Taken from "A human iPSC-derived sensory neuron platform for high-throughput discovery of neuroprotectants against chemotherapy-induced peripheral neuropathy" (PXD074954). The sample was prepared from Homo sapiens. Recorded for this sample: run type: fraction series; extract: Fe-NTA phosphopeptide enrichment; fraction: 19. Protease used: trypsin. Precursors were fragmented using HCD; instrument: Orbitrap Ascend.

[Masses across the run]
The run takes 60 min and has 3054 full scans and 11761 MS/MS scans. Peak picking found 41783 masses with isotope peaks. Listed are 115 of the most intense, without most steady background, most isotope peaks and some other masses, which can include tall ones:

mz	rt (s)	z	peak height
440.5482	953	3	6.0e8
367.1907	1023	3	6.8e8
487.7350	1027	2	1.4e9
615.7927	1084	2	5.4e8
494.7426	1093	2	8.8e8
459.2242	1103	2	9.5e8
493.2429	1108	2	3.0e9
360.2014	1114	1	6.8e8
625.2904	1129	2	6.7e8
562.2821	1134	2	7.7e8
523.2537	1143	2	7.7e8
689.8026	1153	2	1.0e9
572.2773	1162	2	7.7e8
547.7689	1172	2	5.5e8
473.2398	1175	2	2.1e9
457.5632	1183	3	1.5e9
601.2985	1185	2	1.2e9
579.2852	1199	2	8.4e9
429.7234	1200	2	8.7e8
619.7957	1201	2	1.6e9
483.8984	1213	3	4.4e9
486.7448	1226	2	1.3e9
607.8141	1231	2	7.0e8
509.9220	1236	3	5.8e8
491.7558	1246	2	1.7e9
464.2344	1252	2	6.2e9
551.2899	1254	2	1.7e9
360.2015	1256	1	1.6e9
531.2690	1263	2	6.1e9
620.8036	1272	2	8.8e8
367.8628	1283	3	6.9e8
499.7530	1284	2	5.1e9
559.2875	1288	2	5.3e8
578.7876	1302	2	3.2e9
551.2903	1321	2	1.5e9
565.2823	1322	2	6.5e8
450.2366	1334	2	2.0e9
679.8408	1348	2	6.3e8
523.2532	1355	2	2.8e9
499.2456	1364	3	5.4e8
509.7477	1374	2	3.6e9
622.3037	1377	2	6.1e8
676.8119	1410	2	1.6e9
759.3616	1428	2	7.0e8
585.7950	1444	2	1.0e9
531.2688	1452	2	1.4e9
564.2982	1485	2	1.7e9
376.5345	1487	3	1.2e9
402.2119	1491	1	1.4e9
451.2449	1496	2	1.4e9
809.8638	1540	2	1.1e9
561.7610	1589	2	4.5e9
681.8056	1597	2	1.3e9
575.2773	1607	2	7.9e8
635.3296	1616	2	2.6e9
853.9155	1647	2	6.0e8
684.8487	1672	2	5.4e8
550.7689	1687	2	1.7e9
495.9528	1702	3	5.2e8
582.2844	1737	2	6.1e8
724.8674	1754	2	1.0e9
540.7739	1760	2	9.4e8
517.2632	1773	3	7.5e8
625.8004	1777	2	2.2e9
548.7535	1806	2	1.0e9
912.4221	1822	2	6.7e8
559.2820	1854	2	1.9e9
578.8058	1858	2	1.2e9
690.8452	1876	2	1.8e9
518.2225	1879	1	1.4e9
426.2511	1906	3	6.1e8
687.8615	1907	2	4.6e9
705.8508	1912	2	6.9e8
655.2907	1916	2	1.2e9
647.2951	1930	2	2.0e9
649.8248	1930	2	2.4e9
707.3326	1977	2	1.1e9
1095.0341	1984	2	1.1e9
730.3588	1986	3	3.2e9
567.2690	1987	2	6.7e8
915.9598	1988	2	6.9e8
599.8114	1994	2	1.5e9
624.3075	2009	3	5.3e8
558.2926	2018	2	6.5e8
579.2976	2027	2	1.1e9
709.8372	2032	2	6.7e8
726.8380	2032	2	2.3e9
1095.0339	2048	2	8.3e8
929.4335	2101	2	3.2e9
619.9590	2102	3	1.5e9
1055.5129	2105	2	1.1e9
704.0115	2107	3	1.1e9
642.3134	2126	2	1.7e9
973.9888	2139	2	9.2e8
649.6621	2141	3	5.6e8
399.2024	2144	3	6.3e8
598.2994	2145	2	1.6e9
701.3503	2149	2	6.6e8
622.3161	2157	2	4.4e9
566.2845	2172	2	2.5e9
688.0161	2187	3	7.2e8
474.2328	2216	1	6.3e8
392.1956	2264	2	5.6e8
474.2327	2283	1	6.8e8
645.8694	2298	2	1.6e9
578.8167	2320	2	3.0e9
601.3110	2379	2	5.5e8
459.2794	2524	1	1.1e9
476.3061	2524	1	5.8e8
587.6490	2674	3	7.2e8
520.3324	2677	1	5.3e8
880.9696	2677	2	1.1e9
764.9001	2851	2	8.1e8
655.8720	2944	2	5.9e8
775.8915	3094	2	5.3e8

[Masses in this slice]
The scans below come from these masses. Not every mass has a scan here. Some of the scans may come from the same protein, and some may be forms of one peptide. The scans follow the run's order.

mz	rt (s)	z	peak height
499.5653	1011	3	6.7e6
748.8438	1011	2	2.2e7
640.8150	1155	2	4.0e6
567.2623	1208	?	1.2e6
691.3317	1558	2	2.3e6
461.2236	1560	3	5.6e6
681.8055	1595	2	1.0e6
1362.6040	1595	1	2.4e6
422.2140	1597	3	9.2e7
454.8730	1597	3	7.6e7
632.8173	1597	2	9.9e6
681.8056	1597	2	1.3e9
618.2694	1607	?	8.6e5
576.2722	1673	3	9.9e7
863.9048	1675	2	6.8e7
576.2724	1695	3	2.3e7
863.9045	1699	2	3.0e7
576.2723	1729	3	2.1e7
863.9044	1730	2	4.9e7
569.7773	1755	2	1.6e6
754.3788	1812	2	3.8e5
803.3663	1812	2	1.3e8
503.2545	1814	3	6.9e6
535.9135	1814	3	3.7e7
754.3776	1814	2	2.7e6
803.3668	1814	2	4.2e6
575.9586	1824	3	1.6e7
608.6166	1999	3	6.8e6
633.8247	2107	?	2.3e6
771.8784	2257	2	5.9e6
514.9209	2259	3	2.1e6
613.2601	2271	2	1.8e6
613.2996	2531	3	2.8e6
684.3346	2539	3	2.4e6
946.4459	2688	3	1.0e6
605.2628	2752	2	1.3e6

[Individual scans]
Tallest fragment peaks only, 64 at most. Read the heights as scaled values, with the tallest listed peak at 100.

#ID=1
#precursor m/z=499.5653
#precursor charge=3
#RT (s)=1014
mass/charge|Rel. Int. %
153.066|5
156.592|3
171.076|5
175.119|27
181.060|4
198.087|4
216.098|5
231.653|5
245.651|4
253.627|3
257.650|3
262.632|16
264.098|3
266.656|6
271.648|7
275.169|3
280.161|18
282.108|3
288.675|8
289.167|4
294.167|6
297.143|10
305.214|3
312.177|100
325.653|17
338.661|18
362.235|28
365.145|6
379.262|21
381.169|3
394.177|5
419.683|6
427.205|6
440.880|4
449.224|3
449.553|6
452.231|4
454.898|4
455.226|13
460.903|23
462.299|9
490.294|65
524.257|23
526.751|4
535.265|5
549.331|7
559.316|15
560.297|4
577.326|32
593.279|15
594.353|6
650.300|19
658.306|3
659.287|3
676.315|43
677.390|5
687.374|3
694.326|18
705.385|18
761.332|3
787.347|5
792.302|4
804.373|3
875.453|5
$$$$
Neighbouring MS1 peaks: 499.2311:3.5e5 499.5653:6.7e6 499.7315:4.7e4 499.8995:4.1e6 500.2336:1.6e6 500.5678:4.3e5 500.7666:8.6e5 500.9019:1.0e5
What it could be:
  [TMTpro]-GQSQTS[Phospho]PDHR - 0.99
Matched peaks:
* 175.119 = y1 +R
* 312.177 = y2 +H
* 156.592 = y2++
* 427.205 = y3 +D
* 524.257 = y4 +P
* 262.632 = y4++
* 792.302 = y6 +TS[Phospho]
* 362.235 = b1 +[TMTpro]-G
* 490.294 = b2 +Q
* 577.326 = b3 +S
* 705.385 = b4 +Q
* 294.167 = y2-H2O
* 253.627 = y4-H2O++
* 593.279 = y5-H3PO4
* 297.143 = y5-H3PO4++
* 694.326 = y6-H3PO4
* 559.316 = b3-H2O
* 560.297 = b3-NH3
* 687.374 = b4-H2O
* 875.453 = b6-H3PO4
* 462.299 = a2
* 549.331 = a3
* 677.390 = a4
* 198.087 = int. QS-H2O
* 216.098 = int. QS
* 305.214 = cleaved tag

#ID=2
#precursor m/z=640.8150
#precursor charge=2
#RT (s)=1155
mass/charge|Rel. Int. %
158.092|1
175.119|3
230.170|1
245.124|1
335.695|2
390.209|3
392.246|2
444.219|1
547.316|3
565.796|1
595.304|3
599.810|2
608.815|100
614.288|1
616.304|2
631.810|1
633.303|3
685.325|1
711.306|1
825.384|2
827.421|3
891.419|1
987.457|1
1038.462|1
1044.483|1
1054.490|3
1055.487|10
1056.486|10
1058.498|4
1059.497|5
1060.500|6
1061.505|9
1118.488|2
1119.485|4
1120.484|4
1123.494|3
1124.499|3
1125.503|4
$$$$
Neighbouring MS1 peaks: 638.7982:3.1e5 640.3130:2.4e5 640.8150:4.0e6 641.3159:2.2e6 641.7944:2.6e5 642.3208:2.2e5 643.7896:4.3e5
What it could be:
  [TMTpro]-SGM[Oxidation]S[Dehydrated]PEQSR - 0.40
Matched peaks:
* 175.119 = y1 +R
* 390.209 = y3 +QS
* 616.304 = y5 +PE
* 685.325 = y6 +S[Dehydrated]
* 392.246 = b1 +[TMTpro]-S
* 891.419 = b6
* 158.092 = y1-NH3
* 245.124 = y2-NH3
* 825.384 = y8-CH4SO
* 827.421 = b6-CH4SO
* 608.815 = prec-CH4SO++
* 631.810 = prec-H2O++

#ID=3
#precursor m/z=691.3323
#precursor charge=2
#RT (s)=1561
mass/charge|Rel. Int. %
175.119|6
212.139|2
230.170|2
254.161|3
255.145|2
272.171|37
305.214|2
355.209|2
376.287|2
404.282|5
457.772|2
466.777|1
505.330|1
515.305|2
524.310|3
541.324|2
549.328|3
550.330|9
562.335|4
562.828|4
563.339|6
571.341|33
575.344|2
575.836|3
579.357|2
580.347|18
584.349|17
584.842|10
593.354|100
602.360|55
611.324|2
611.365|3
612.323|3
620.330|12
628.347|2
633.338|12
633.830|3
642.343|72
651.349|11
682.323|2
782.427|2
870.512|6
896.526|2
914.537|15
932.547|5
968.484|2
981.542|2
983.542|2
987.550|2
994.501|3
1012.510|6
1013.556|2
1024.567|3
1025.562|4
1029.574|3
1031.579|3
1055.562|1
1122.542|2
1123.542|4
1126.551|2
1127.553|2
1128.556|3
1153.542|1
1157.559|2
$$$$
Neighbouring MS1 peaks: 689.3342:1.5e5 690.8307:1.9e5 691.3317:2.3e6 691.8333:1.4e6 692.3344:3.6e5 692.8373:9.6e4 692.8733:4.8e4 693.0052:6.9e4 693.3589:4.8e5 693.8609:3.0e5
What it could be:
  [TMTpro]-VTS[Phospho]RTT[Phospho]PR - 0.70
  [TMTpro]-VTSRT[Phospho]T[Phospho]PR - 0.25
Matched peaks under the best match:
* 175.119 = y1 +R
* 272.171 = y2 +P
* 404.282 = b1 +[TMTpro]-V
* 505.330 = b2 +T
* 254.161 = y2-H2O
* 255.145 = y2-NH3
* 355.209 = y3-H3PO4
* 1012.510 = b6-H3PO4
* 376.287 = a1
* 642.343 = prec-H3PO4++
* 682.323 = prec-H2O++
* 305.214 = cleaved tag

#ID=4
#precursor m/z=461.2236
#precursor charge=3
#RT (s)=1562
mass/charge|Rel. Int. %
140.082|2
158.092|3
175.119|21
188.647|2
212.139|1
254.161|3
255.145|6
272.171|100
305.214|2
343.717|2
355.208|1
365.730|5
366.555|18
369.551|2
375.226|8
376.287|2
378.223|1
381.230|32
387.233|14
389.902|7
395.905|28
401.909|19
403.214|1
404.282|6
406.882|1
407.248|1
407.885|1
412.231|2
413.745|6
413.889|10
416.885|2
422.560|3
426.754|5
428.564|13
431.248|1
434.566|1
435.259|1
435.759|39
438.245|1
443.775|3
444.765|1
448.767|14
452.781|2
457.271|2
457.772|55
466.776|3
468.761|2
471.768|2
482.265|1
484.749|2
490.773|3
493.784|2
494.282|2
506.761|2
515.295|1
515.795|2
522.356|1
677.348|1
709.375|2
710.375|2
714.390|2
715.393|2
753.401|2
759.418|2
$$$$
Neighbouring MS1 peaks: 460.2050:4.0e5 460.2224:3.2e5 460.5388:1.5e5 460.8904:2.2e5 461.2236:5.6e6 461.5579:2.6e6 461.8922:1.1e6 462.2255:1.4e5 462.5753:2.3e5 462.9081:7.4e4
What it could be:
  [TMTpro]-VTS[Phospho]RTT[Phospho]PR - 0.50
  [TMTpro]-VT[Phospho]SRTT[Phospho]PR - 0.40
Matched peaks under the best match:
* 175.119 = y1 +R
* 272.171 = y2 +P
* 404.282 = b1 +[TMTpro]-V
* 158.092 = y1-NH3
* 254.161 = y2-H2O
* 255.145 = y2-NH3
* 355.208 = y3-H3PO4
* 365.730 = b4-H3PO4++
* 506.761 = b6-H3PO4++
* 376.287 = a1
* 428.564 = prec-H3PO4+++
* 305.214 = cleaved tag

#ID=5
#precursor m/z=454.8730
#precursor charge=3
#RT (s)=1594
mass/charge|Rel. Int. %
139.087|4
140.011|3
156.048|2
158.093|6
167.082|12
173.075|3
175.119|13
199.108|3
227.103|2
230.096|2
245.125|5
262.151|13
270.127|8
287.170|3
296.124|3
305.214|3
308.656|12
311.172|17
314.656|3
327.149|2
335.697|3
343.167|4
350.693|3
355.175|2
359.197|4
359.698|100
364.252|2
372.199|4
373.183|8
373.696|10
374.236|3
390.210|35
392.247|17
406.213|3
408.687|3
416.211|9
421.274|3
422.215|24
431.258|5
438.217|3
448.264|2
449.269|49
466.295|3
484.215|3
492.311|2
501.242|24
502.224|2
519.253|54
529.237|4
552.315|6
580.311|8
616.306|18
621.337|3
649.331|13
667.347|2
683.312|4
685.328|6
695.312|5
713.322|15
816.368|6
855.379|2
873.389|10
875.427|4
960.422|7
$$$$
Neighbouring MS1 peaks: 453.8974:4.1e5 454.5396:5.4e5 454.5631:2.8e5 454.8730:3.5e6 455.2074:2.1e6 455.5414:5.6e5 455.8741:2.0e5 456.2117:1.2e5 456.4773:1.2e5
What it could be:
  [TMTpro]-SGMS[Phospho]PEQSR - 0.99
Matched peaks:
* 175.119 = y1 +R
* 262.151 = y2 +S
* 390.210 = y3 +Q
* 519.253 = y4 +E
* 616.306 = y5 +P
* 308.656 = y5++
* 392.247 = b1 +[TMTpro]-S
* 449.269 = b2 +G
* 580.311 = b3 +M
* 158.093 = y1-NH3
* 245.125 = y2-NH3
* 372.199 = y3-H2O
* 373.183 = y3-NH3
* 501.242 = y4-H2O
* 502.224 = y4-NH3
* 685.328 = y6-H3PO4
* 343.167 = y6-H3PO4++
* 816.368 = y7-H3PO4
* 408.687 = y7-H3PO4++
* 873.389 = y8-H3PO4
* 431.258 = b2-H2O
* 649.331 = b4-H3PO4
* 875.427 = b6-H3PO4
* 364.252 = a1
* 421.274 = a2
* 552.315 = a3
* 422.215 = prec-H3PO4+++
* 199.108 = int. PE-CO
* 227.103 = int. PE
* 305.214 = cleaved tag

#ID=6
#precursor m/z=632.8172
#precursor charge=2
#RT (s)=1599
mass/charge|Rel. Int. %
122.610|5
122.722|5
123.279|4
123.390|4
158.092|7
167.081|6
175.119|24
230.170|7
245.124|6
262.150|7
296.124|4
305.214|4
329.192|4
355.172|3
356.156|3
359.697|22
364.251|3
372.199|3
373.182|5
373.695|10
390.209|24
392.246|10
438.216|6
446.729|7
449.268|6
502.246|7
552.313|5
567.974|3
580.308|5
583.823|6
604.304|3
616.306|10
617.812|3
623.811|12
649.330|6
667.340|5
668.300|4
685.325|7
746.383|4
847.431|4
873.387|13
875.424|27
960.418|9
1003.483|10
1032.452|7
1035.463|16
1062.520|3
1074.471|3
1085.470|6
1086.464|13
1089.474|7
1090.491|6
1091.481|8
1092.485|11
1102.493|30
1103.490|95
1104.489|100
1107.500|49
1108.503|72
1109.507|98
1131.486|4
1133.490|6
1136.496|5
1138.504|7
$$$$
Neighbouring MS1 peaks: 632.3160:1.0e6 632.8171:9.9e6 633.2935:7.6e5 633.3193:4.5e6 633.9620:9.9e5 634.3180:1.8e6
Compared with scan 5, this peptide measures about 97.98 Da lighter. The peaks in common include that scan's b1, b2, b3, y1, y2, y3 and y5.
What it could be:
  [TMTpro]-SGMS[Dehydrated]PEQSR - 0.85
Matched peaks:
* 175.119 = y1 +R
* 262.150 = y2 +S
* 390.209 = y3 +Q
* 616.306 = y5 +PE
* 685.325 = y6 +S[Dehydrated]
* 873.387 = y8 +GM
* 392.246 = b1 +[TMTpro]-S
* 449.268 = b2 +G
* 580.308 = b3 +M
* 649.330 = b4 +S[Dehydrated]
* 746.383 = b5 +P
* 875.424 = b6 +E
* 1003.483 = b7 +Q
* 158.092 = y1-NH3
* 245.124 = y2-NH3
* 372.199 = y3-H2O
* 373.182 = y3-NH3
* 668.300 = y6-NH3
* 364.251 = a1
* 552.313 = a3
* 847.431 = a6
* 623.811 = prec-H2O++
* 296.124 = int. S[Dehydrated]PE
* 305.214 = cleaved tag

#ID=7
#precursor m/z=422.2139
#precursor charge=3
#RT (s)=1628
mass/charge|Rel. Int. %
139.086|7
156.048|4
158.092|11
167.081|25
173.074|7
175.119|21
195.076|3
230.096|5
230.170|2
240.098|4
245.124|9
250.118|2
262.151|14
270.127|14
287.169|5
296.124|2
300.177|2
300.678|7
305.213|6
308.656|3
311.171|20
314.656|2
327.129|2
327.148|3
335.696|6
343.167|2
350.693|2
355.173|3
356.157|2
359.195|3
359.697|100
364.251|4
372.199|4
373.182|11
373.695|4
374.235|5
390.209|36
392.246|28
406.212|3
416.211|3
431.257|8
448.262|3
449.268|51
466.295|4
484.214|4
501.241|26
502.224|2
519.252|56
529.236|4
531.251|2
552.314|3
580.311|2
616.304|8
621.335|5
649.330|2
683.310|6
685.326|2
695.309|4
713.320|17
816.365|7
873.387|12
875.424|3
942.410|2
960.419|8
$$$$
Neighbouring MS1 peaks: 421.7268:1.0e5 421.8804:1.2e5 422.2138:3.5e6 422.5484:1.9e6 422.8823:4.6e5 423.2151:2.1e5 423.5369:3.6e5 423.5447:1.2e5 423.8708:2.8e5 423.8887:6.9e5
Same neutral mass as scan 6, in a different charge state and at about the same time. Shared peaks include that scan's b4, b6, y1, y2, y3, y5, y6 and y8.
What it could be:
  [TMTpro]-SGMS[Dehydrated]PEQSR - 0.90
Matched peaks:
* 175.119 = y1 +R
* 262.151 = y2 +S
* 390.209 = y3 +Q
* 519.252 = y4 +E
* 616.304 = y5 +P
* 308.656 = y5++
* 685.326 = y6 +S[Dehydrated]
* 343.167 = y6++
* 816.365 = y7 +M
* 873.387 = y8 +G
* 392.246 = b1 +[TMTpro]-S
* 449.268 = b2 +G
* 580.311 = b3 +M
* 649.330 = b4 +S[Dehydrated]
* 875.424 = b6 +PE
* 158.092 = y1-NH3
* 245.124 = y2-NH3
* 372.199 = y3-H2O
* 373.182 = y3-NH3
* 501.241 = y4-H2O
* 502.224 = y4-NH3
* 431.257 = b2-H2O
* 364.251 = a1
* 552.314 = a3
* 621.335 = a4
* 416.211 = prec-H2O+++
* 139.086 = int. S[Dehydrated]P-CO
* 167.081 = int. S[Dehydrated]P
* 296.124 = int. S[Dehydrated]PE
* 305.213 = cleaved tag

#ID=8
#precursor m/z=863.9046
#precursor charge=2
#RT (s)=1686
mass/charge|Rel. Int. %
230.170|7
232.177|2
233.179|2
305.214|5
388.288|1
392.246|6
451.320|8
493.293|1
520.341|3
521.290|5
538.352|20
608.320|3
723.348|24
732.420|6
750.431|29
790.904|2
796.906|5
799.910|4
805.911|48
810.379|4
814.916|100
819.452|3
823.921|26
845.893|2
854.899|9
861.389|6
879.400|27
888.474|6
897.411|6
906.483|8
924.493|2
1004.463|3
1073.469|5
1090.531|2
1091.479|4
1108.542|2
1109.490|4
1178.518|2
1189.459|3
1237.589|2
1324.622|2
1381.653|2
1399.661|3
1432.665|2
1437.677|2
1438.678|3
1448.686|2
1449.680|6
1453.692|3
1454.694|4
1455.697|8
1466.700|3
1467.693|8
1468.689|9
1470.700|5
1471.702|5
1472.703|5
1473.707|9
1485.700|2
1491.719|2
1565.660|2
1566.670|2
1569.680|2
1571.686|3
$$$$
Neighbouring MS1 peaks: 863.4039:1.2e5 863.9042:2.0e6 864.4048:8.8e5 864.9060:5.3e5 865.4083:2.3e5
What it could be:
  [TMTpro]-SESDSS[Phospho]PDSK[TMTpro] - 0.99
Matched peaks:
* 451.320 = y1 +K[TMTpro]
* 538.352 = y2 +S
* 750.431 = y4 +PD
* 1004.463 = y6 +SS[Phospho]
* 392.246 = b1 +[TMTpro]-S
* 521.290 = b2 +E
* 608.320 = b3 +S
* 723.348 = b4 +D
* 810.379 = b5 +S
* 1189.459 = b8 +S[Phospho]PD
* 520.341 = y2-H2O
* 732.420 = y4-H2O
* 819.452 = y5-H3PO4
* 906.483 = y6-H3PO4
* 1108.542 = y8-H3PO4
* 1237.589 = y9-H3PO4
* 879.400 = b6-H3PO4
* 1091.479 = b8-H3PO4
* 1178.518 = b9-H3PO4
* 493.293 = a2
* 814.916 = prec-H3PO4++
* 854.899 = prec-H2O++
* 305.214 = cleaved tag

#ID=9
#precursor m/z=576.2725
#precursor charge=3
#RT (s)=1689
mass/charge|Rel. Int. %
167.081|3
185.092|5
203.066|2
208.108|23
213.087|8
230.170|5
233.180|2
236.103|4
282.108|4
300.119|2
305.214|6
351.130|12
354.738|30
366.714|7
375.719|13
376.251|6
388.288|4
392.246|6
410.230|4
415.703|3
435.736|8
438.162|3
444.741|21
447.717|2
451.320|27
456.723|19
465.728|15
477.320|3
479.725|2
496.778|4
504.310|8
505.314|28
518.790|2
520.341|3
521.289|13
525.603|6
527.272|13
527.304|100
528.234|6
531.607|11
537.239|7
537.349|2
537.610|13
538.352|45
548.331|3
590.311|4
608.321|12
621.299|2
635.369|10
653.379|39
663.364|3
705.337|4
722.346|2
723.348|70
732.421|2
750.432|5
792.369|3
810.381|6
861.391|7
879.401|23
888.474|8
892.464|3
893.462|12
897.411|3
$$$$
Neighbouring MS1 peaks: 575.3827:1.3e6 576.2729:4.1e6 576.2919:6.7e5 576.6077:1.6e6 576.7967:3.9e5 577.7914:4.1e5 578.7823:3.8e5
Same neutral mass as scan 8, in a different charge state and at about the same time. Recurring here: scan 8's b1, b2, b3, b4, b5, y1, y2 and y4.
What it could be:
  [TMTpro]-SESDSS[Phospho]PDSK[TMTpro] - 0.99
Matched peaks:
* 451.320 = y1 +K[TMTpro]
* 538.352 = y2 +S
* 653.379 = y3 +D
* 750.432 = y4 +P
* 375.719 = y4++
* 392.246 = b1 +[TMTpro]-S
* 521.289 = b2 +E
* 608.321 = b3 +S
* 723.348 = b4 +D
* 810.381 = b5 +S
* 520.341 = y2-H2O
* 635.369 = y3-H2O
* 732.421 = y4-H2O
* 366.714 = y4-H2O++
* 410.230 = y5-H3PO4++
* 590.311 = b3-H2O
* 705.337 = b4-H2O
* 792.369 = b5-H2O
* 879.401 = b6-H3PO4
* 185.092 = int. PD-CO
* 203.066 = int. SD
* 213.087 = int. PD
* 282.108 = int. PDS-H2O
* 300.119 = int. PDS
* 305.214 = cleaved tag

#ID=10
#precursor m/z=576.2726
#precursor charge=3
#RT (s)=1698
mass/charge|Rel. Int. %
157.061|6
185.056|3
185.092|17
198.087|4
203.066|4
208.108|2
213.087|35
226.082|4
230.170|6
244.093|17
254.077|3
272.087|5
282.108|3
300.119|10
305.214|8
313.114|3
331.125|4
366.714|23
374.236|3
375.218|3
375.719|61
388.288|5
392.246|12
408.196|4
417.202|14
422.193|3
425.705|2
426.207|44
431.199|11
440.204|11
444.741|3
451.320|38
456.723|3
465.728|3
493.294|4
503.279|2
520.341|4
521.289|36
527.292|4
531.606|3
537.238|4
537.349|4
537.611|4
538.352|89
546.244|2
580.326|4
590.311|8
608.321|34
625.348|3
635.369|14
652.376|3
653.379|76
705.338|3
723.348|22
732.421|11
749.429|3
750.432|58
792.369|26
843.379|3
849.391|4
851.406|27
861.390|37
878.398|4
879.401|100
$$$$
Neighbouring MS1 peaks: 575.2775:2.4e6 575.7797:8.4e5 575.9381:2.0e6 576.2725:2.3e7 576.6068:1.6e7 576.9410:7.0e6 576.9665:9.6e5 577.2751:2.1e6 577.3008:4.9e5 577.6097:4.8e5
Same precursor as scan 9 and at about the same time. A modification may sit on another residue here, which would move the fragments between the two sites. The peaks in common include that scan's b2, b3, b4, y1, y2, y3, y4 and y4++.
What it could be:
  [TMTpro]-SESDS[Phospho]SPDSK[TMTpro] - 0.75
  [TMTpro]-SESDSS[Phospho]PDSK[TMTpro] - 0.25
Matched peaks under the best match:
* 451.320 = y1 +K[TMTpro]
* 538.352 = y2 +S
* 653.379 = y3 +D
* 750.432 = y4 +P
* 375.719 = y4++
* 392.246 = b1 +[TMTpro]-S
* 521.289 = b2 +E
* 608.321 = b3 +S
* 723.348 = b4 +D
* 520.341 = y2-H2O
* 635.369 = y3-H2O
* 732.421 = y4-H2O
* 366.714 = y4-H2O++
* 503.279 = b2-H2O
* 590.311 = b3-H2O
* 705.338 = b4-H2O
* 792.369 = b5-H3PO4
* 879.401 = b6-H3PO4
* 493.294 = a2
* 580.326 = a3
* 185.056 = int. SD-H2O
* 185.092 = int. SP
* 203.066 = int. SD
* 213.087 = int. PD
* 282.108 = int. SPD-H2O
* 300.119 = int. SPD
* 305.214 = cleaved tag

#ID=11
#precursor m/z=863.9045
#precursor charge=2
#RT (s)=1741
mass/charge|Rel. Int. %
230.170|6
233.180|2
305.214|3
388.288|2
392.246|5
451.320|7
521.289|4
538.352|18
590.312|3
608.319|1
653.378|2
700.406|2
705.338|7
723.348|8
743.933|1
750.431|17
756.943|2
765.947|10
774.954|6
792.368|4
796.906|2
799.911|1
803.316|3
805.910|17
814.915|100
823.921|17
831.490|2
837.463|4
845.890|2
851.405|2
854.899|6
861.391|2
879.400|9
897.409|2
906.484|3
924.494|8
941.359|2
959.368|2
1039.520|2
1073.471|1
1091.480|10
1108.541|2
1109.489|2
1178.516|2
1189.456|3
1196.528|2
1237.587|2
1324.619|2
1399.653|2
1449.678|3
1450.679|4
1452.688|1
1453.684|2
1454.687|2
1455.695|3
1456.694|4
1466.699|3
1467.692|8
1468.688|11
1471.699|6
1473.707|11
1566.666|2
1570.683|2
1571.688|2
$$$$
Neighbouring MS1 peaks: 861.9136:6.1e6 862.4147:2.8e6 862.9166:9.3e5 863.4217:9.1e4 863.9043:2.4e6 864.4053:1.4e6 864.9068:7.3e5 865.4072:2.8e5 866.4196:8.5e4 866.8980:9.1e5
Same precursor as scan 8. A modification may sit on another residue here, which would move the fragments between the two sites. Shared peaks include scan 8's b1, b2, b8, y1, y2 and y4.
What it could be:
  [TMTpro]-SES[Phospho]DSSPDSK[TMTpro] - 0.85
  [TMTpro]-SESDS[Phospho]SPDSK[TMTpro] - 0.10
Matched peaks under the best match:
* 451.320 = y1 +K[TMTpro]
* 538.352 = y2 +S
* 653.378 = y3 +D
* 750.431 = y4 +P
* 837.463 = y5 +S
* 924.494 = y6 +S
* 1039.520 = y7 +D
* 392.246 = b1 +[TMTpro]-S
* 521.289 = b2 +E
* 803.316 = b4 +S[Phospho]D
* 1189.456 = b8
* 906.484 = y6-H2O
* 1108.541 = y8-H3PO4
* 1237.587 = y9-H3PO4
* 590.312 = b3-H3PO4
* 705.338 = b4-H3PO4
* 792.368 = b5-H3PO4
* 879.400 = b6-H3PO4
* 959.368 = b6-H2O
* 1091.480 = b8-H3PO4
* 1178.516 = b9-H3PO4
* 814.915 = prec-H3PO4++
* 854.899 = prec-H2O++
* 305.214 = cleaved tag

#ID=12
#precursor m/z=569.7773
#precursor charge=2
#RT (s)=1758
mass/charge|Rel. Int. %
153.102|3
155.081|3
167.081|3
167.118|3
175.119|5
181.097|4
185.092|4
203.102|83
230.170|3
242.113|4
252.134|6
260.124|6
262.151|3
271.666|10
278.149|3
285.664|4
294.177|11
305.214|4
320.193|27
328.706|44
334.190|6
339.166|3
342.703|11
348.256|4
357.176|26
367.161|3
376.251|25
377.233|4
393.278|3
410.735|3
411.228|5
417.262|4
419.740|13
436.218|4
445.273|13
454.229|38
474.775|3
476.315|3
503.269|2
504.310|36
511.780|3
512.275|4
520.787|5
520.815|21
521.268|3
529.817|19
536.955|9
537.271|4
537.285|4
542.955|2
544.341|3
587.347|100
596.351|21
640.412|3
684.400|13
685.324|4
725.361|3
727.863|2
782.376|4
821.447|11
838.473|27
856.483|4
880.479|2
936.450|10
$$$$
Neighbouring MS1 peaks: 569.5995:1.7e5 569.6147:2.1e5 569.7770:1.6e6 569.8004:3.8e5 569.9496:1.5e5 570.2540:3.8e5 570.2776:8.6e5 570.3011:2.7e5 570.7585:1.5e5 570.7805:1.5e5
What it could be:
  [TMTpro]-AQT[Phospho]PPGPS - 0.99
Matched peaks:
* 203.102 = y2 +PS
* 260.124 = y3 +G
* 357.176 = y4 +P
* 454.229 = y5 +P
* 376.251 = b1 +[TMTpro]-A
* 504.310 = b2 +Q
* 685.324 = b3 +T[Phospho]
* 782.376 = b4 +P
* 936.450 = b6 +PG
* 185.092 = y2-H2O
* 242.113 = y3-H2O
* 339.166 = y4-H2O
* 436.218 = y5-H2O
* 537.271 = y6-H3PO4
* 587.347 = b3-H3PO4
* 684.400 = b4-H3PO4
* 838.473 = b6-H3PO4
* 348.256 = a1
* 476.315 = a2
* 520.787 = prec-H3PO4++
* 155.081 = int. PG
* 252.134 = int. PPG
* 305.214 = cleaved tag

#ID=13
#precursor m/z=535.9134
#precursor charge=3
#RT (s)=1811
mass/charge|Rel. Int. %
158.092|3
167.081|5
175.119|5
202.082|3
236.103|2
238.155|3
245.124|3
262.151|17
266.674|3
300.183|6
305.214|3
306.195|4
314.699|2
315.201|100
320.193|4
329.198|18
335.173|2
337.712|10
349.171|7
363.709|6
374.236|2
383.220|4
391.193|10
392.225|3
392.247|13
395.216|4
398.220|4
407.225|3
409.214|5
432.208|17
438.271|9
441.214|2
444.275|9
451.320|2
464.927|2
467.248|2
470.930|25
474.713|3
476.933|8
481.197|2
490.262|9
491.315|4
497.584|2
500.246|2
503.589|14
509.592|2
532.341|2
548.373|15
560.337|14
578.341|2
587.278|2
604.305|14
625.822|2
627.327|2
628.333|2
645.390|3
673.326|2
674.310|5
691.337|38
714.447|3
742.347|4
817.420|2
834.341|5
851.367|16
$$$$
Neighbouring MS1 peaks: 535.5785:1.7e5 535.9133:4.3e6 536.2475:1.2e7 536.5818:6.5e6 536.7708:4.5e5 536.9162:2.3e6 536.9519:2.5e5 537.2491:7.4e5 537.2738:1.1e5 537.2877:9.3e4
What it could be:
  [TMTpro]-SVS[Phospho]PC[Carbamidomethyl]SNVESR - 0.99
Matched peaks:
* 175.119 = y1 +R
* 262.151 = y2 +S
* 391.193 = y3 +E
* 490.262 = y4 +V
* 604.305 = y5 +N
* 691.337 = y6 +S
* 851.367 = y7 +C[Carbamidomethyl]
* 474.713 = y8++ +P
* 392.247 = b1 +[TMTpro]-S
* 491.315 = b2 +V
* 158.092 = y1-NH3
* 245.124 = y2-NH3
* 587.278 = y5-NH3
* 673.326 = y6-H2O
* 674.310 = y6-NH3
* 834.341 = y7-NH3
* 560.337 = b3-H3PO4
* 817.420 = b5-H3PO4
* 305.214 = cleaved tag

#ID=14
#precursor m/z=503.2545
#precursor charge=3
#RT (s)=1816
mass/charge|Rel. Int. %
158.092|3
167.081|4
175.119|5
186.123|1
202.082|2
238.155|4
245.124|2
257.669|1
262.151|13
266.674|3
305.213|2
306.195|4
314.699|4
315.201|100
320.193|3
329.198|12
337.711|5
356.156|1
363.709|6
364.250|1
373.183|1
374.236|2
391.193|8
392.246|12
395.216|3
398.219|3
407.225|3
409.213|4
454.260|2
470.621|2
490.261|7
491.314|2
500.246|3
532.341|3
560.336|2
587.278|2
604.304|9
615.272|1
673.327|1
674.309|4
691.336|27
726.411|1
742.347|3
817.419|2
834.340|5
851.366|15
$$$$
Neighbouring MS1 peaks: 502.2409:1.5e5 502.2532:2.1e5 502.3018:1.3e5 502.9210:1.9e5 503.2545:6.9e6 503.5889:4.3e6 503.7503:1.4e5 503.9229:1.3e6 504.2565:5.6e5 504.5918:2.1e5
Relative to scan 13, the neutral mass is about 97.98 Da lighter. Shared peaks include scan 13's b2, y1, y2, y3, y4, y5, y6 and y7.
What it could be:
  [TMTpro]-SVS[Dehydrated]PC[Carbamidomethyl]SNVESR - 0.90
Matched peaks:
* 175.119 = y1 +R
* 262.151 = y2 +S
* 391.193 = y3 +E
* 490.261 = y4 +V
* 604.304 = y5 +N
* 691.336 = y6 +S
* 851.366 = y7 +C[Carbamidomethyl]
* 392.246 = b1 +[TMTpro]-S
* 491.314 = b2 +V
* 560.336 = b3 +S[Dehydrated]
* 817.419 = b5 +PC[Carbamidomethyl]
* 158.092 = y1-NH3
* 245.124 = y2-NH3
* 373.183 = y3-H2O
* 587.278 = y5-NH3
* 673.327 = y6-H2O
* 674.309 = y6-NH3
* 834.340 = y7-NH3
* 364.250 = a1
* 532.341 = a3
* 167.081 = int. S[Dehydrated]P
* 202.082 = int. SN
* 305.213 = cleaved tag

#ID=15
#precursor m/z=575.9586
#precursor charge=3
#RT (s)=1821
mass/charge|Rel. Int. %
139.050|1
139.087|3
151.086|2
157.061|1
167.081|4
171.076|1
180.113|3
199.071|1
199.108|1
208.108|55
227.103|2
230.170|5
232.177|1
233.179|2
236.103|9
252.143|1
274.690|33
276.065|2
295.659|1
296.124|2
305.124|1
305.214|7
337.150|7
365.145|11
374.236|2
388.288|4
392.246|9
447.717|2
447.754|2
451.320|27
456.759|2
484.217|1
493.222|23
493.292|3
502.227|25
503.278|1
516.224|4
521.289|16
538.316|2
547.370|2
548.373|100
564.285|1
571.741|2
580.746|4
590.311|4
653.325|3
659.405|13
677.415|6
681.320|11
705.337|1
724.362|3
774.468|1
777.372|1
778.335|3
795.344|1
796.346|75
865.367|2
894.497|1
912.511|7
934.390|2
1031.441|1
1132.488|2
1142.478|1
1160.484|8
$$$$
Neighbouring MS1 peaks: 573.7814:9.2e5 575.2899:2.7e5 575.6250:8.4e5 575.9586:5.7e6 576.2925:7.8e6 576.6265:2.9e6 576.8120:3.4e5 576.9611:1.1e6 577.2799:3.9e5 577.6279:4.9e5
What it could be: no confident match

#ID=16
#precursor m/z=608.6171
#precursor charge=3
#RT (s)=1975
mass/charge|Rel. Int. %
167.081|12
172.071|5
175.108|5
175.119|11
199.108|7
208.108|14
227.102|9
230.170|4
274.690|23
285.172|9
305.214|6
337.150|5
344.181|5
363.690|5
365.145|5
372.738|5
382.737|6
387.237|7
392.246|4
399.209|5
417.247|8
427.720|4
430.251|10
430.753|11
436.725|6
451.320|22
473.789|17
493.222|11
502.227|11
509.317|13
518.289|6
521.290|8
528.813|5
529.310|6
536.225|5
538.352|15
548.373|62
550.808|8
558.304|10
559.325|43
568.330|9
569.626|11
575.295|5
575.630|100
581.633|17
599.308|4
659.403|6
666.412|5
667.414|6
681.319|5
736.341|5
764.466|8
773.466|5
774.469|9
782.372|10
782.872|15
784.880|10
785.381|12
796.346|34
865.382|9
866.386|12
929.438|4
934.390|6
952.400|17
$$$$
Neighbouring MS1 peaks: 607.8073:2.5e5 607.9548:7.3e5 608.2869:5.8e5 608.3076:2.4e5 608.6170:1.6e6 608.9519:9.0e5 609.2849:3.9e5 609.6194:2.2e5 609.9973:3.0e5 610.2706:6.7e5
What it could be:
  [TMTpro]-SEC[Carbamidomethyl]DSS[Phospho]PEPK[TMTpro] - 0.65
  [TMTpro]-SEC[Carbamidomethyl]DS[Phospho]SPEPK[TMTpro] - 0.30
Matched peaks under the best match:
* 451.320 = y1 +K[TMTpro]
* 548.373 = y2 +P
* 274.690 = y2++
* 774.469 = y4 +PE
* 392.246 = b1 +[TMTpro]-S
* 521.290 = b2 +E
* 681.319 = b3 +C[Carbamidomethyl]
* 796.346 = b4 +D
* 659.403 = y3-H2O
* 952.400 = b6-H3PO4
* 305.214 = cleaved tag

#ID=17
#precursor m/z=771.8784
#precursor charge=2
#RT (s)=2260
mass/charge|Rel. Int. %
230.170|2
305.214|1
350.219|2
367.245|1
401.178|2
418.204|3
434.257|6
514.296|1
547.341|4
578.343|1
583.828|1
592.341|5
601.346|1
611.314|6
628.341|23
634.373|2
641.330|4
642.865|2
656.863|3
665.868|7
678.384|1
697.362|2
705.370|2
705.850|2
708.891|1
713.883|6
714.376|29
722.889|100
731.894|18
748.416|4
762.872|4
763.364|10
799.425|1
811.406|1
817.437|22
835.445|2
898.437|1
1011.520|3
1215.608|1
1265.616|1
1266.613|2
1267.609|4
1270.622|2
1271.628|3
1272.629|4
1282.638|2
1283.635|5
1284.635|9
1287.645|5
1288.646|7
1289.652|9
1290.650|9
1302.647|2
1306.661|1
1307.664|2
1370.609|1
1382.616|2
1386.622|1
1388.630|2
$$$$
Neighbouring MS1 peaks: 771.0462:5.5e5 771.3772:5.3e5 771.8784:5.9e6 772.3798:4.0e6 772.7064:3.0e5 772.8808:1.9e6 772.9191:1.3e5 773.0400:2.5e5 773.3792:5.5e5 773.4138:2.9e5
What it could be:
  [TMTpro]-ELSNS[Phospho]PLREN - 0.99
Matched peaks:
* 418.204 = y3 +REN
* 628.341 = y5 +PL
* 434.257 = b1 +[TMTpro]-E
* 547.341 = b2 +L
* 634.373 = b3 +S
* 748.416 = b4 +N
* 641.330 = b8++
* 705.850 = b9++ +E
* 401.178 = y3-NH3
* 611.314 = y5-NH3
* 697.362 = y6-H3PO4
* 811.406 = y7-H3PO4
* 898.437 = y8-H3PO4
* 1011.520 = y9-H3PO4
* 817.437 = b5-H3PO4
* 592.341 = b8-H3PO4++
* 656.863 = b9-H3PO4++
* 722.889 = prec-H3PO4++
* 762.872 = prec-H2O++
* 763.364 = prec-NH3++
* 367.245 = int. PLR
* 305.214 = cleaved tag

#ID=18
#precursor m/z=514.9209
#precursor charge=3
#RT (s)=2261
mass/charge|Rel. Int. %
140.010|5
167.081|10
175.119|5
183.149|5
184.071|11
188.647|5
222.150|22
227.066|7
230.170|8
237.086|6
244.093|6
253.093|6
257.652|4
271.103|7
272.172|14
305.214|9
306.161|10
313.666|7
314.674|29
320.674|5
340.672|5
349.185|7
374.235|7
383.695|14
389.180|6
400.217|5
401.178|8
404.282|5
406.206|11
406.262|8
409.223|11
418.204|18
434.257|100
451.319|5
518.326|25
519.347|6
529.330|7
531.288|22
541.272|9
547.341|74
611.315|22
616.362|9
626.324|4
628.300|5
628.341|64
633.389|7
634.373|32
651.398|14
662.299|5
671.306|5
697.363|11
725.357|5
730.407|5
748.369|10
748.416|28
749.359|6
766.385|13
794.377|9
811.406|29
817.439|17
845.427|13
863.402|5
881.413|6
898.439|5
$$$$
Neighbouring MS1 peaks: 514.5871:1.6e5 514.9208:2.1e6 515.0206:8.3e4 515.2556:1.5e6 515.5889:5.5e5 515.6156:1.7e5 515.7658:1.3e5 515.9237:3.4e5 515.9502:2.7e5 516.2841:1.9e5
Same neutral mass as scan 17, in a different charge state and at about the same time. Recurring here: that scan's b1, b2, b3, b4, y3 and y5.
What it could be:
  [TMTpro]-ELSNS[Phospho]PLREN - 0.99
Matched peaks:
* 418.204 = y3 +REN
* 531.288 = y4 +L
* 628.341 = y5 +P
* 314.674 = y5++
* 434.257 = b1 +[TMTpro]-E
* 547.341 = b2 +L
* 634.373 = b3 +S
* 748.416 = b4 +N
* 244.093 = y2-H2O
* 401.178 = y3-NH3
* 611.315 = y5-NH3
* 306.161 = y5-NH3++
* 697.363 = y6-H3PO4
* 349.185 = y6-H3PO4++
* 811.406 = y7-H3PO4
* 406.206 = y7-H3PO4++
* 898.439 = y8-H3PO4
* 529.330 = b2-H2O
* 616.362 = b3-H2O
* 730.407 = b4-H2O
* 817.439 = b5-H3PO4
* 406.262 = a1
* 519.347 = a2
* 305.214 = cleaved tag

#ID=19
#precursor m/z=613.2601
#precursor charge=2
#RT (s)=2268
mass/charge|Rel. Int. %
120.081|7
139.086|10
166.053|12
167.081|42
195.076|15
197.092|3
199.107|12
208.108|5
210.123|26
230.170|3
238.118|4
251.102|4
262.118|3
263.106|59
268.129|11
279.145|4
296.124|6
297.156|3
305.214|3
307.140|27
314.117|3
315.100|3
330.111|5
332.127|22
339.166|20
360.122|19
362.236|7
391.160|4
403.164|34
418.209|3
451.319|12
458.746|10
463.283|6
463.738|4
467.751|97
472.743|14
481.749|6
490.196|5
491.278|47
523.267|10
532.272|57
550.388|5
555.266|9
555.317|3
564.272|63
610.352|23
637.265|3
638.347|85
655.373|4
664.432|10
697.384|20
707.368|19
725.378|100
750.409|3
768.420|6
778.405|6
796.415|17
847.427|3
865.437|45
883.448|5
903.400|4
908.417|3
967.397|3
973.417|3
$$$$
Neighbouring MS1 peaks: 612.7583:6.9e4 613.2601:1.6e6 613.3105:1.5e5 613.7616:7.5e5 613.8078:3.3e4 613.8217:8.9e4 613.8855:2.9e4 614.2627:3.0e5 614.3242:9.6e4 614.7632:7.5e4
What it could be:
  [TMTpro]-GEFSAS[Phospho]PM[Oxidation] - 0.99
Matched peaks:
* 166.053 = y1 +M[Oxidation]
* 263.106 = y2 +P
* 362.236 = b1 +[TMTpro]-G
* 491.278 = b2 +E
* 638.347 = b3 +F
* 725.378 = b4 +S
* 796.415 = b5 +A
* 199.107 = y2-CH4SO
* 332.127 = y3-H3PO4
* 403.164 = y4-H3PO4
* 490.196 = y5-H3PO4
* 637.265 = y6-H3PO4
* 707.368 = b4-H2O
* 778.405 = b5-H2O
* 865.437 = b6-H3PO4
* 463.283 = a2
* 610.352 = a3
* 697.384 = a4
* 768.420 = a5
* 564.272 = prec-H3PO4++
* 120.081 = imm. F
* 305.214 = cleaved tag

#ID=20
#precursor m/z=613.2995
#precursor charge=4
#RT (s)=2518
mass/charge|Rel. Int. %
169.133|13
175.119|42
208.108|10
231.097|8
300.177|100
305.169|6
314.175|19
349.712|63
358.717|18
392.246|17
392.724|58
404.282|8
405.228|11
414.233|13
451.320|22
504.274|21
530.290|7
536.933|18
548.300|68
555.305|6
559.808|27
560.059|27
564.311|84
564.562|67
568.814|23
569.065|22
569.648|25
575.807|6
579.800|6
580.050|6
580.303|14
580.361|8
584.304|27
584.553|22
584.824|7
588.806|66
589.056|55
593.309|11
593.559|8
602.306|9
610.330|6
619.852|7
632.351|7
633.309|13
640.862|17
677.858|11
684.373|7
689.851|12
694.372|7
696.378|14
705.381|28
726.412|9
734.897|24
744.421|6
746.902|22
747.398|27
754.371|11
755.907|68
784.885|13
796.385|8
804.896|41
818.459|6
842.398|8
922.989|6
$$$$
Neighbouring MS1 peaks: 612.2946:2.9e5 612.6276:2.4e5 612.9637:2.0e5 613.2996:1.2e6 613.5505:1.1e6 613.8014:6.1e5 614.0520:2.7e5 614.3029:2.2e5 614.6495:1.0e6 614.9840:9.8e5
What it could be:
  [TMTpro]-SSS[Phospho]PVTELASRS[Phospho]PIRQDR - 0.70
  [TMTpro]-SS[Phospho]SPVTELASRS[Phospho]PIRQDR - 0.15
  [TMTpro]-SSS[Phospho]PVTELAS[Phospho]RSPIRQDR - 0.05
Matched peaks under the best match:
* 175.119 = y1 +R
* 392.724 = y6++
* 633.309 = y10++
* 689.851 = y11++ +L
* 754.371 = y12++ +E
* 804.896 = y13++ +T
* 536.933 = y13+++
* 602.306 = y15+++ +PV
* 392.246 = b1 +[TMTpro]-S
* 842.398 = b5
* 640.862 = y11-H3PO4++
* 705.381 = y12-H3PO4++
* 755.907 = y13-H3PO4++
* 796.385 = y13-NH3++
* 548.300 = b3-H3PO4
* 744.421 = b5-H3PO4
* 784.885 = b12-H3PO4++
* 588.806 = prec-H3PO4++++
* 610.330 = int. PIRQD
* 589.056 = prec-H3PO4++++ isotope

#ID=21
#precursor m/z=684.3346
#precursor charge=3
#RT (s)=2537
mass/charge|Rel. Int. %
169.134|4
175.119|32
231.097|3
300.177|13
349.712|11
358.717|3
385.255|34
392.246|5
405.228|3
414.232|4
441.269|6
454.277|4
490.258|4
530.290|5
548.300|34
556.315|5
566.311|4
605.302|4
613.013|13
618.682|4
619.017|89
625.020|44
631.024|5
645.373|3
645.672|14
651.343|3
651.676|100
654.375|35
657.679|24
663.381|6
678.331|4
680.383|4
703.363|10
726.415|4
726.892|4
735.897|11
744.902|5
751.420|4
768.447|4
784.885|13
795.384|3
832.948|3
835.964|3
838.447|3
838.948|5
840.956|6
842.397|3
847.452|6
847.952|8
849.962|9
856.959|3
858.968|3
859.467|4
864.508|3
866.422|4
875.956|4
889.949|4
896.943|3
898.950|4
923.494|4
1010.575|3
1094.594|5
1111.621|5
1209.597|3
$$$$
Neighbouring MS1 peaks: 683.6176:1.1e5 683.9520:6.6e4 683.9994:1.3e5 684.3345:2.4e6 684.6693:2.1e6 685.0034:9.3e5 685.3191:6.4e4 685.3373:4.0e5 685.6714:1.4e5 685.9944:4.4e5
What it could be:
  [TMTpro]-SSS[Phospho]PVTELASRS[Phospho]PIR - 0.90
  [TMTpro]-SS[Phospho]SPVTELASRS[Phospho]PIR - 0.05
Matched peaks under the best match:
* 175.119 = y1 +R
* 385.255 = y3 +PI
* 795.384 = y6 +SRS[Phospho]
* 866.422 = y7 +A
* 490.258 = y8++ +L
* 1209.597 = y10 +TE
* 605.302 = y10++
* 703.363 = y12++ +PV
* 392.246 = b1 +[TMTpro]-S
* 842.397 = b5
* 454.277 = y4-H3PO4
* 768.447 = y7-H3PO4
* 441.269 = y8-H3PO4++
* 1010.575 = y9-H3PO4
* 1111.621 = y10-H3PO4
* 556.315 = y10-H3PO4++
* 654.375 = y12-H3PO4++
* 548.300 = b3-H3PO4
* 784.885 = b12-H3PO4++
* 889.949 = b14-H3PO4++
* 651.676 = prec-H3PO4+++
* 678.331 = prec-H2O+++
* 231.097 = int. TE

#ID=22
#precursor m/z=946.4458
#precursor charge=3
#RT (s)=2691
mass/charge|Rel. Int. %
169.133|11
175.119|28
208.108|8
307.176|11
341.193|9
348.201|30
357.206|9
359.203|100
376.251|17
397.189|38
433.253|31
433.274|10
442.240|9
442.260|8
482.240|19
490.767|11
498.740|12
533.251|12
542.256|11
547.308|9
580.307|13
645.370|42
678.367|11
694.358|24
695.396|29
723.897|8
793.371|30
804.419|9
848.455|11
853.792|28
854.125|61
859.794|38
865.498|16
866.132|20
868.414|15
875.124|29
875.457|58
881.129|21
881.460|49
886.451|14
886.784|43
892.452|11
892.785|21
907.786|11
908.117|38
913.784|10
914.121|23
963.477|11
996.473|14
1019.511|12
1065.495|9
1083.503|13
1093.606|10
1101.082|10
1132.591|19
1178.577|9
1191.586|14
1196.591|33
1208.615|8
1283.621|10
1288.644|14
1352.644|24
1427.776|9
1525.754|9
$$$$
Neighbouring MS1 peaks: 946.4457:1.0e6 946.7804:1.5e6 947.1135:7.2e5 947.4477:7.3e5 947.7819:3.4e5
What it could be:
  [TMTpro]-AGM[Oxidation]SSNQSISS[Phospho]PVLDAVPRT[Phospho]PSR - 0.95
Matched peaks:
* 175.119 = y1 +R
* 359.203 = y3 +PS
* 793.371 = y6 +PRT[Phospho]
* 397.189 = y6++
* 963.477 = y8 +AV
* 482.240 = y8++
* 1191.586 = y10 +LD
* 694.358 = y12++ +PV
* 376.251 = b1 +[TMTpro]-A
* 433.274 = b2 +G
* 580.307 = b3 +M[Oxidation]
* 868.414 = b6 +SSN
* 996.473 = b7 +Q
* 1083.503 = b8 +S
* 1196.591 = b9 +I
* 1283.621 = b10 +S
* 341.193 = y3-H2O
* 442.240 = y4-H3PO4
* 695.396 = y6-H3PO4
* 348.201 = y6-H3PO4++
* 865.498 = y8-H3PO4
* 433.253 = y8-H3PO4++
* 490.767 = y9-H3PO4++
* 1093.606 = y10-H3PO4
* 547.308 = y10-H3PO4++
* 645.370 = y12-H3PO4++
* 804.419 = b6-CH4SO
* 1019.511 = b8-CH4SO
* 1065.495 = b8-H2O
* 1132.591 = b9-CH4SO
* 1178.577 = b9-H2O
* 1352.644 = b11-H3PO4
* 913.784 = prec-H3PO4+++
* 914.121 = prec-H3PO4+++ isotope

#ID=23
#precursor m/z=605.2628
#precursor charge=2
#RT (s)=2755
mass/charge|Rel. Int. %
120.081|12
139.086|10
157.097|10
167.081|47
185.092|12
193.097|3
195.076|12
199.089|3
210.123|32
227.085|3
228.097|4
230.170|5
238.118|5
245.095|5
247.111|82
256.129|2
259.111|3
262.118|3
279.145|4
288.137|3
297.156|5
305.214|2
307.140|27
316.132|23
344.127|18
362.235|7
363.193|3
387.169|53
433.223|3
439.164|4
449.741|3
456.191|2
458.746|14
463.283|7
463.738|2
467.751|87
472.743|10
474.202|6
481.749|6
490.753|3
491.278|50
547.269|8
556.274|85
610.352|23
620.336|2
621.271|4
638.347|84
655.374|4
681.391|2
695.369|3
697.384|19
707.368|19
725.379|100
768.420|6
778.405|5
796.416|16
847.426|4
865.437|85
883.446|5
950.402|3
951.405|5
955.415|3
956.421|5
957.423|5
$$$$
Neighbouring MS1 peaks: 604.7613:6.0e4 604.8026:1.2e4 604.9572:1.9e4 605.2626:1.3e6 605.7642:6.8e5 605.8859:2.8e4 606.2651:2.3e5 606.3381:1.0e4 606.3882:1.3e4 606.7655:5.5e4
Compared with scan 19, the neutral mass is about 15.99 Da lighter. Recurring here: scan 19's b1, b2, b3, b4 and b5. Moved by the same mass: that scan's y2 to 247.111.
What it could be:
  [TMTpro]-GEFSAS[Phospho]PM - 0.99
Matched peaks:
* 247.111 = y2 +PM
* 362.235 = b1 +[TMTpro]-G
* 491.278 = b2 +E
* 638.347 = b3 +F
* 725.379 = b4 +S
* 796.416 = b5 +A
* 316.132 = y3-H3PO4
* 387.169 = y4-H3PO4
* 474.202 = y5-H3PO4
* 621.271 = y6-H3PO4
* 620.336 = b3-H2O
* 707.368 = b4-H2O
* 778.405 = b5-H2O
* 865.437 = b6-H3PO4
* 463.283 = a2
* 610.352 = a3
* 697.384 = a4
* 768.420 = a5
* 556.274 = prec-H3PO4++
* 120.081 = imm. F
* 305.214 = cleaved tag

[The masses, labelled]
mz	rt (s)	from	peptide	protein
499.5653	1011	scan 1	[TMTpro]-GQSQTS[Phospho]PDHR	SRRM2
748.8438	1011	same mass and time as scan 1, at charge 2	[TMTpro]-GQSQTS[Phospho]PDHR	SRRM2
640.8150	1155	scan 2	[TMTpro]-SGM[Oxidation]S[Dehydrated]PEQSR (only a guess)	SRRM2, if the peptide is right
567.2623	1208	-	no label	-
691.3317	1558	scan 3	[TMTpro]-VTS[Phospho]RTT[Phospho]PR (site uncertain)	SRRM2
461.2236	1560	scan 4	[TMTpro]-VTS[Phospho]RTT[Phospho]PR (site uncertain)	SRRM2
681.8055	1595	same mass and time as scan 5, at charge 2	[TMTpro]-SGMS[Phospho]PEQSR	SRRM2
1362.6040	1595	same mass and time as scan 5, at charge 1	[TMTpro]-SGMS[Phospho]PEQSR	SRRM2
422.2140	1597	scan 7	[TMTpro]-SGMS[Dehydrated]PEQSR	SRRM2
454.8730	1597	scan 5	[TMTpro]-SGMS[Phospho]PEQSR	SRRM2
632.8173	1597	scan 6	[TMTpro]-SGMS[Dehydrated]PEQSR	SRRM2
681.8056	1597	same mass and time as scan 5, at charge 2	[TMTpro]-SGMS[Phospho]PEQSR	SRRM2
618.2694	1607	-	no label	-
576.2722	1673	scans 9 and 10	[TMTpro]-SESDSS[Phospho]PDSK[TMTpro]	SRRM2
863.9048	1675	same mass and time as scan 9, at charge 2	[TMTpro]-SESDSS[Phospho]PDSK[TMTpro]	SRRM2
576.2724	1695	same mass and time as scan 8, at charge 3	[TMTpro]-SESDSS[Phospho]PDSK[TMTpro]	SRRM2
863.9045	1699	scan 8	[TMTpro]-SESDSS[Phospho]PDSK[TMTpro]	SRRM2
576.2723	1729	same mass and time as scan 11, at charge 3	[TMTpro]-SES[Phospho]DSSPDSK[TMTpro] (site uncertain)	SRRM2
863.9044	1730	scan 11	[TMTpro]-SES[Phospho]DSSPDSK[TMTpro] (site uncertain)	SRRM2
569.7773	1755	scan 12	[TMTpro]-AQT[Phospho]PPGPS	SRRM2
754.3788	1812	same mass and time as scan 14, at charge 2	[TMTpro]-SVS[Dehydrated]PC[Carbamidomethyl]SNVESR	SRRM2
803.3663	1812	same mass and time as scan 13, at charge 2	[TMTpro]-SVS[Phospho]PC[Carbamidomethyl]SNVESR	SRRM2
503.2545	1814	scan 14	[TMTpro]-SVS[Dehydrated]PC[Carbamidomethyl]SNVESR	SRRM2
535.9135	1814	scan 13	[TMTpro]-SVS[Phospho]PC[Carbamidomethyl]SNVESR	SRRM2
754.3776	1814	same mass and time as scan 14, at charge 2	[TMTpro]-SVS[Dehydrated]PC[Carbamidomethyl]SNVESR	SRRM2
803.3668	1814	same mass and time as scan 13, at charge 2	[TMTpro]-SVS[Phospho]PC[Carbamidomethyl]SNVESR	SRRM2
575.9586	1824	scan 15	no label	-
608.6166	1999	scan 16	[TMTpro]-SEC[Carbamidomethyl]DSS[Phospho]PEPK[TMTpro] (site uncertain)	SRRM2
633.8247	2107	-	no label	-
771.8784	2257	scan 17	[TMTpro]-ELSNS[Phospho]PLREN	SRRM2
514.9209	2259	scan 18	[TMTpro]-ELSNS[Phospho]PLREN	SRRM2
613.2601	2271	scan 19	[TMTpro]-GEFSAS[Phospho]PM[Oxidation]	SRRM2
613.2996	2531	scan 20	[TMTpro]-SSS[Phospho]PVTELASRS[Phospho]PIRQDR (site uncertain)	SRRM2
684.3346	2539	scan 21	[TMTpro]-SSS[Phospho]PVTELASRS[Phospho]PIR (site uncertain)	SRRM2
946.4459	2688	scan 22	[TMTpro]-AGM[Oxidation]SSNQSISS[Phospho]PVLDAVPRT[Phospho]PSR	SRRM2
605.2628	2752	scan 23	[TMTpro]-GEFSAS[Phospho]PM	SRRM2

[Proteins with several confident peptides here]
- Scans 1, 3, 4, 5, 6, 7, 8, 9, 10, 11, 12, 13, 14, 16, 17, 18, 19, 20, 21, 22 and 23: 12 peptides of Serine/arginine repetitive matrix protein 2 (SRRM2, Q9UQ35). These scans cover residues 941-948, 952-962, 1001-1008, 1059-1068, 1101-1126, 1129-1137, 1316-1325, 1394-1416, 1478-1487 and 1557-1566 of its 2752 residues. Scan 2 may belong here too.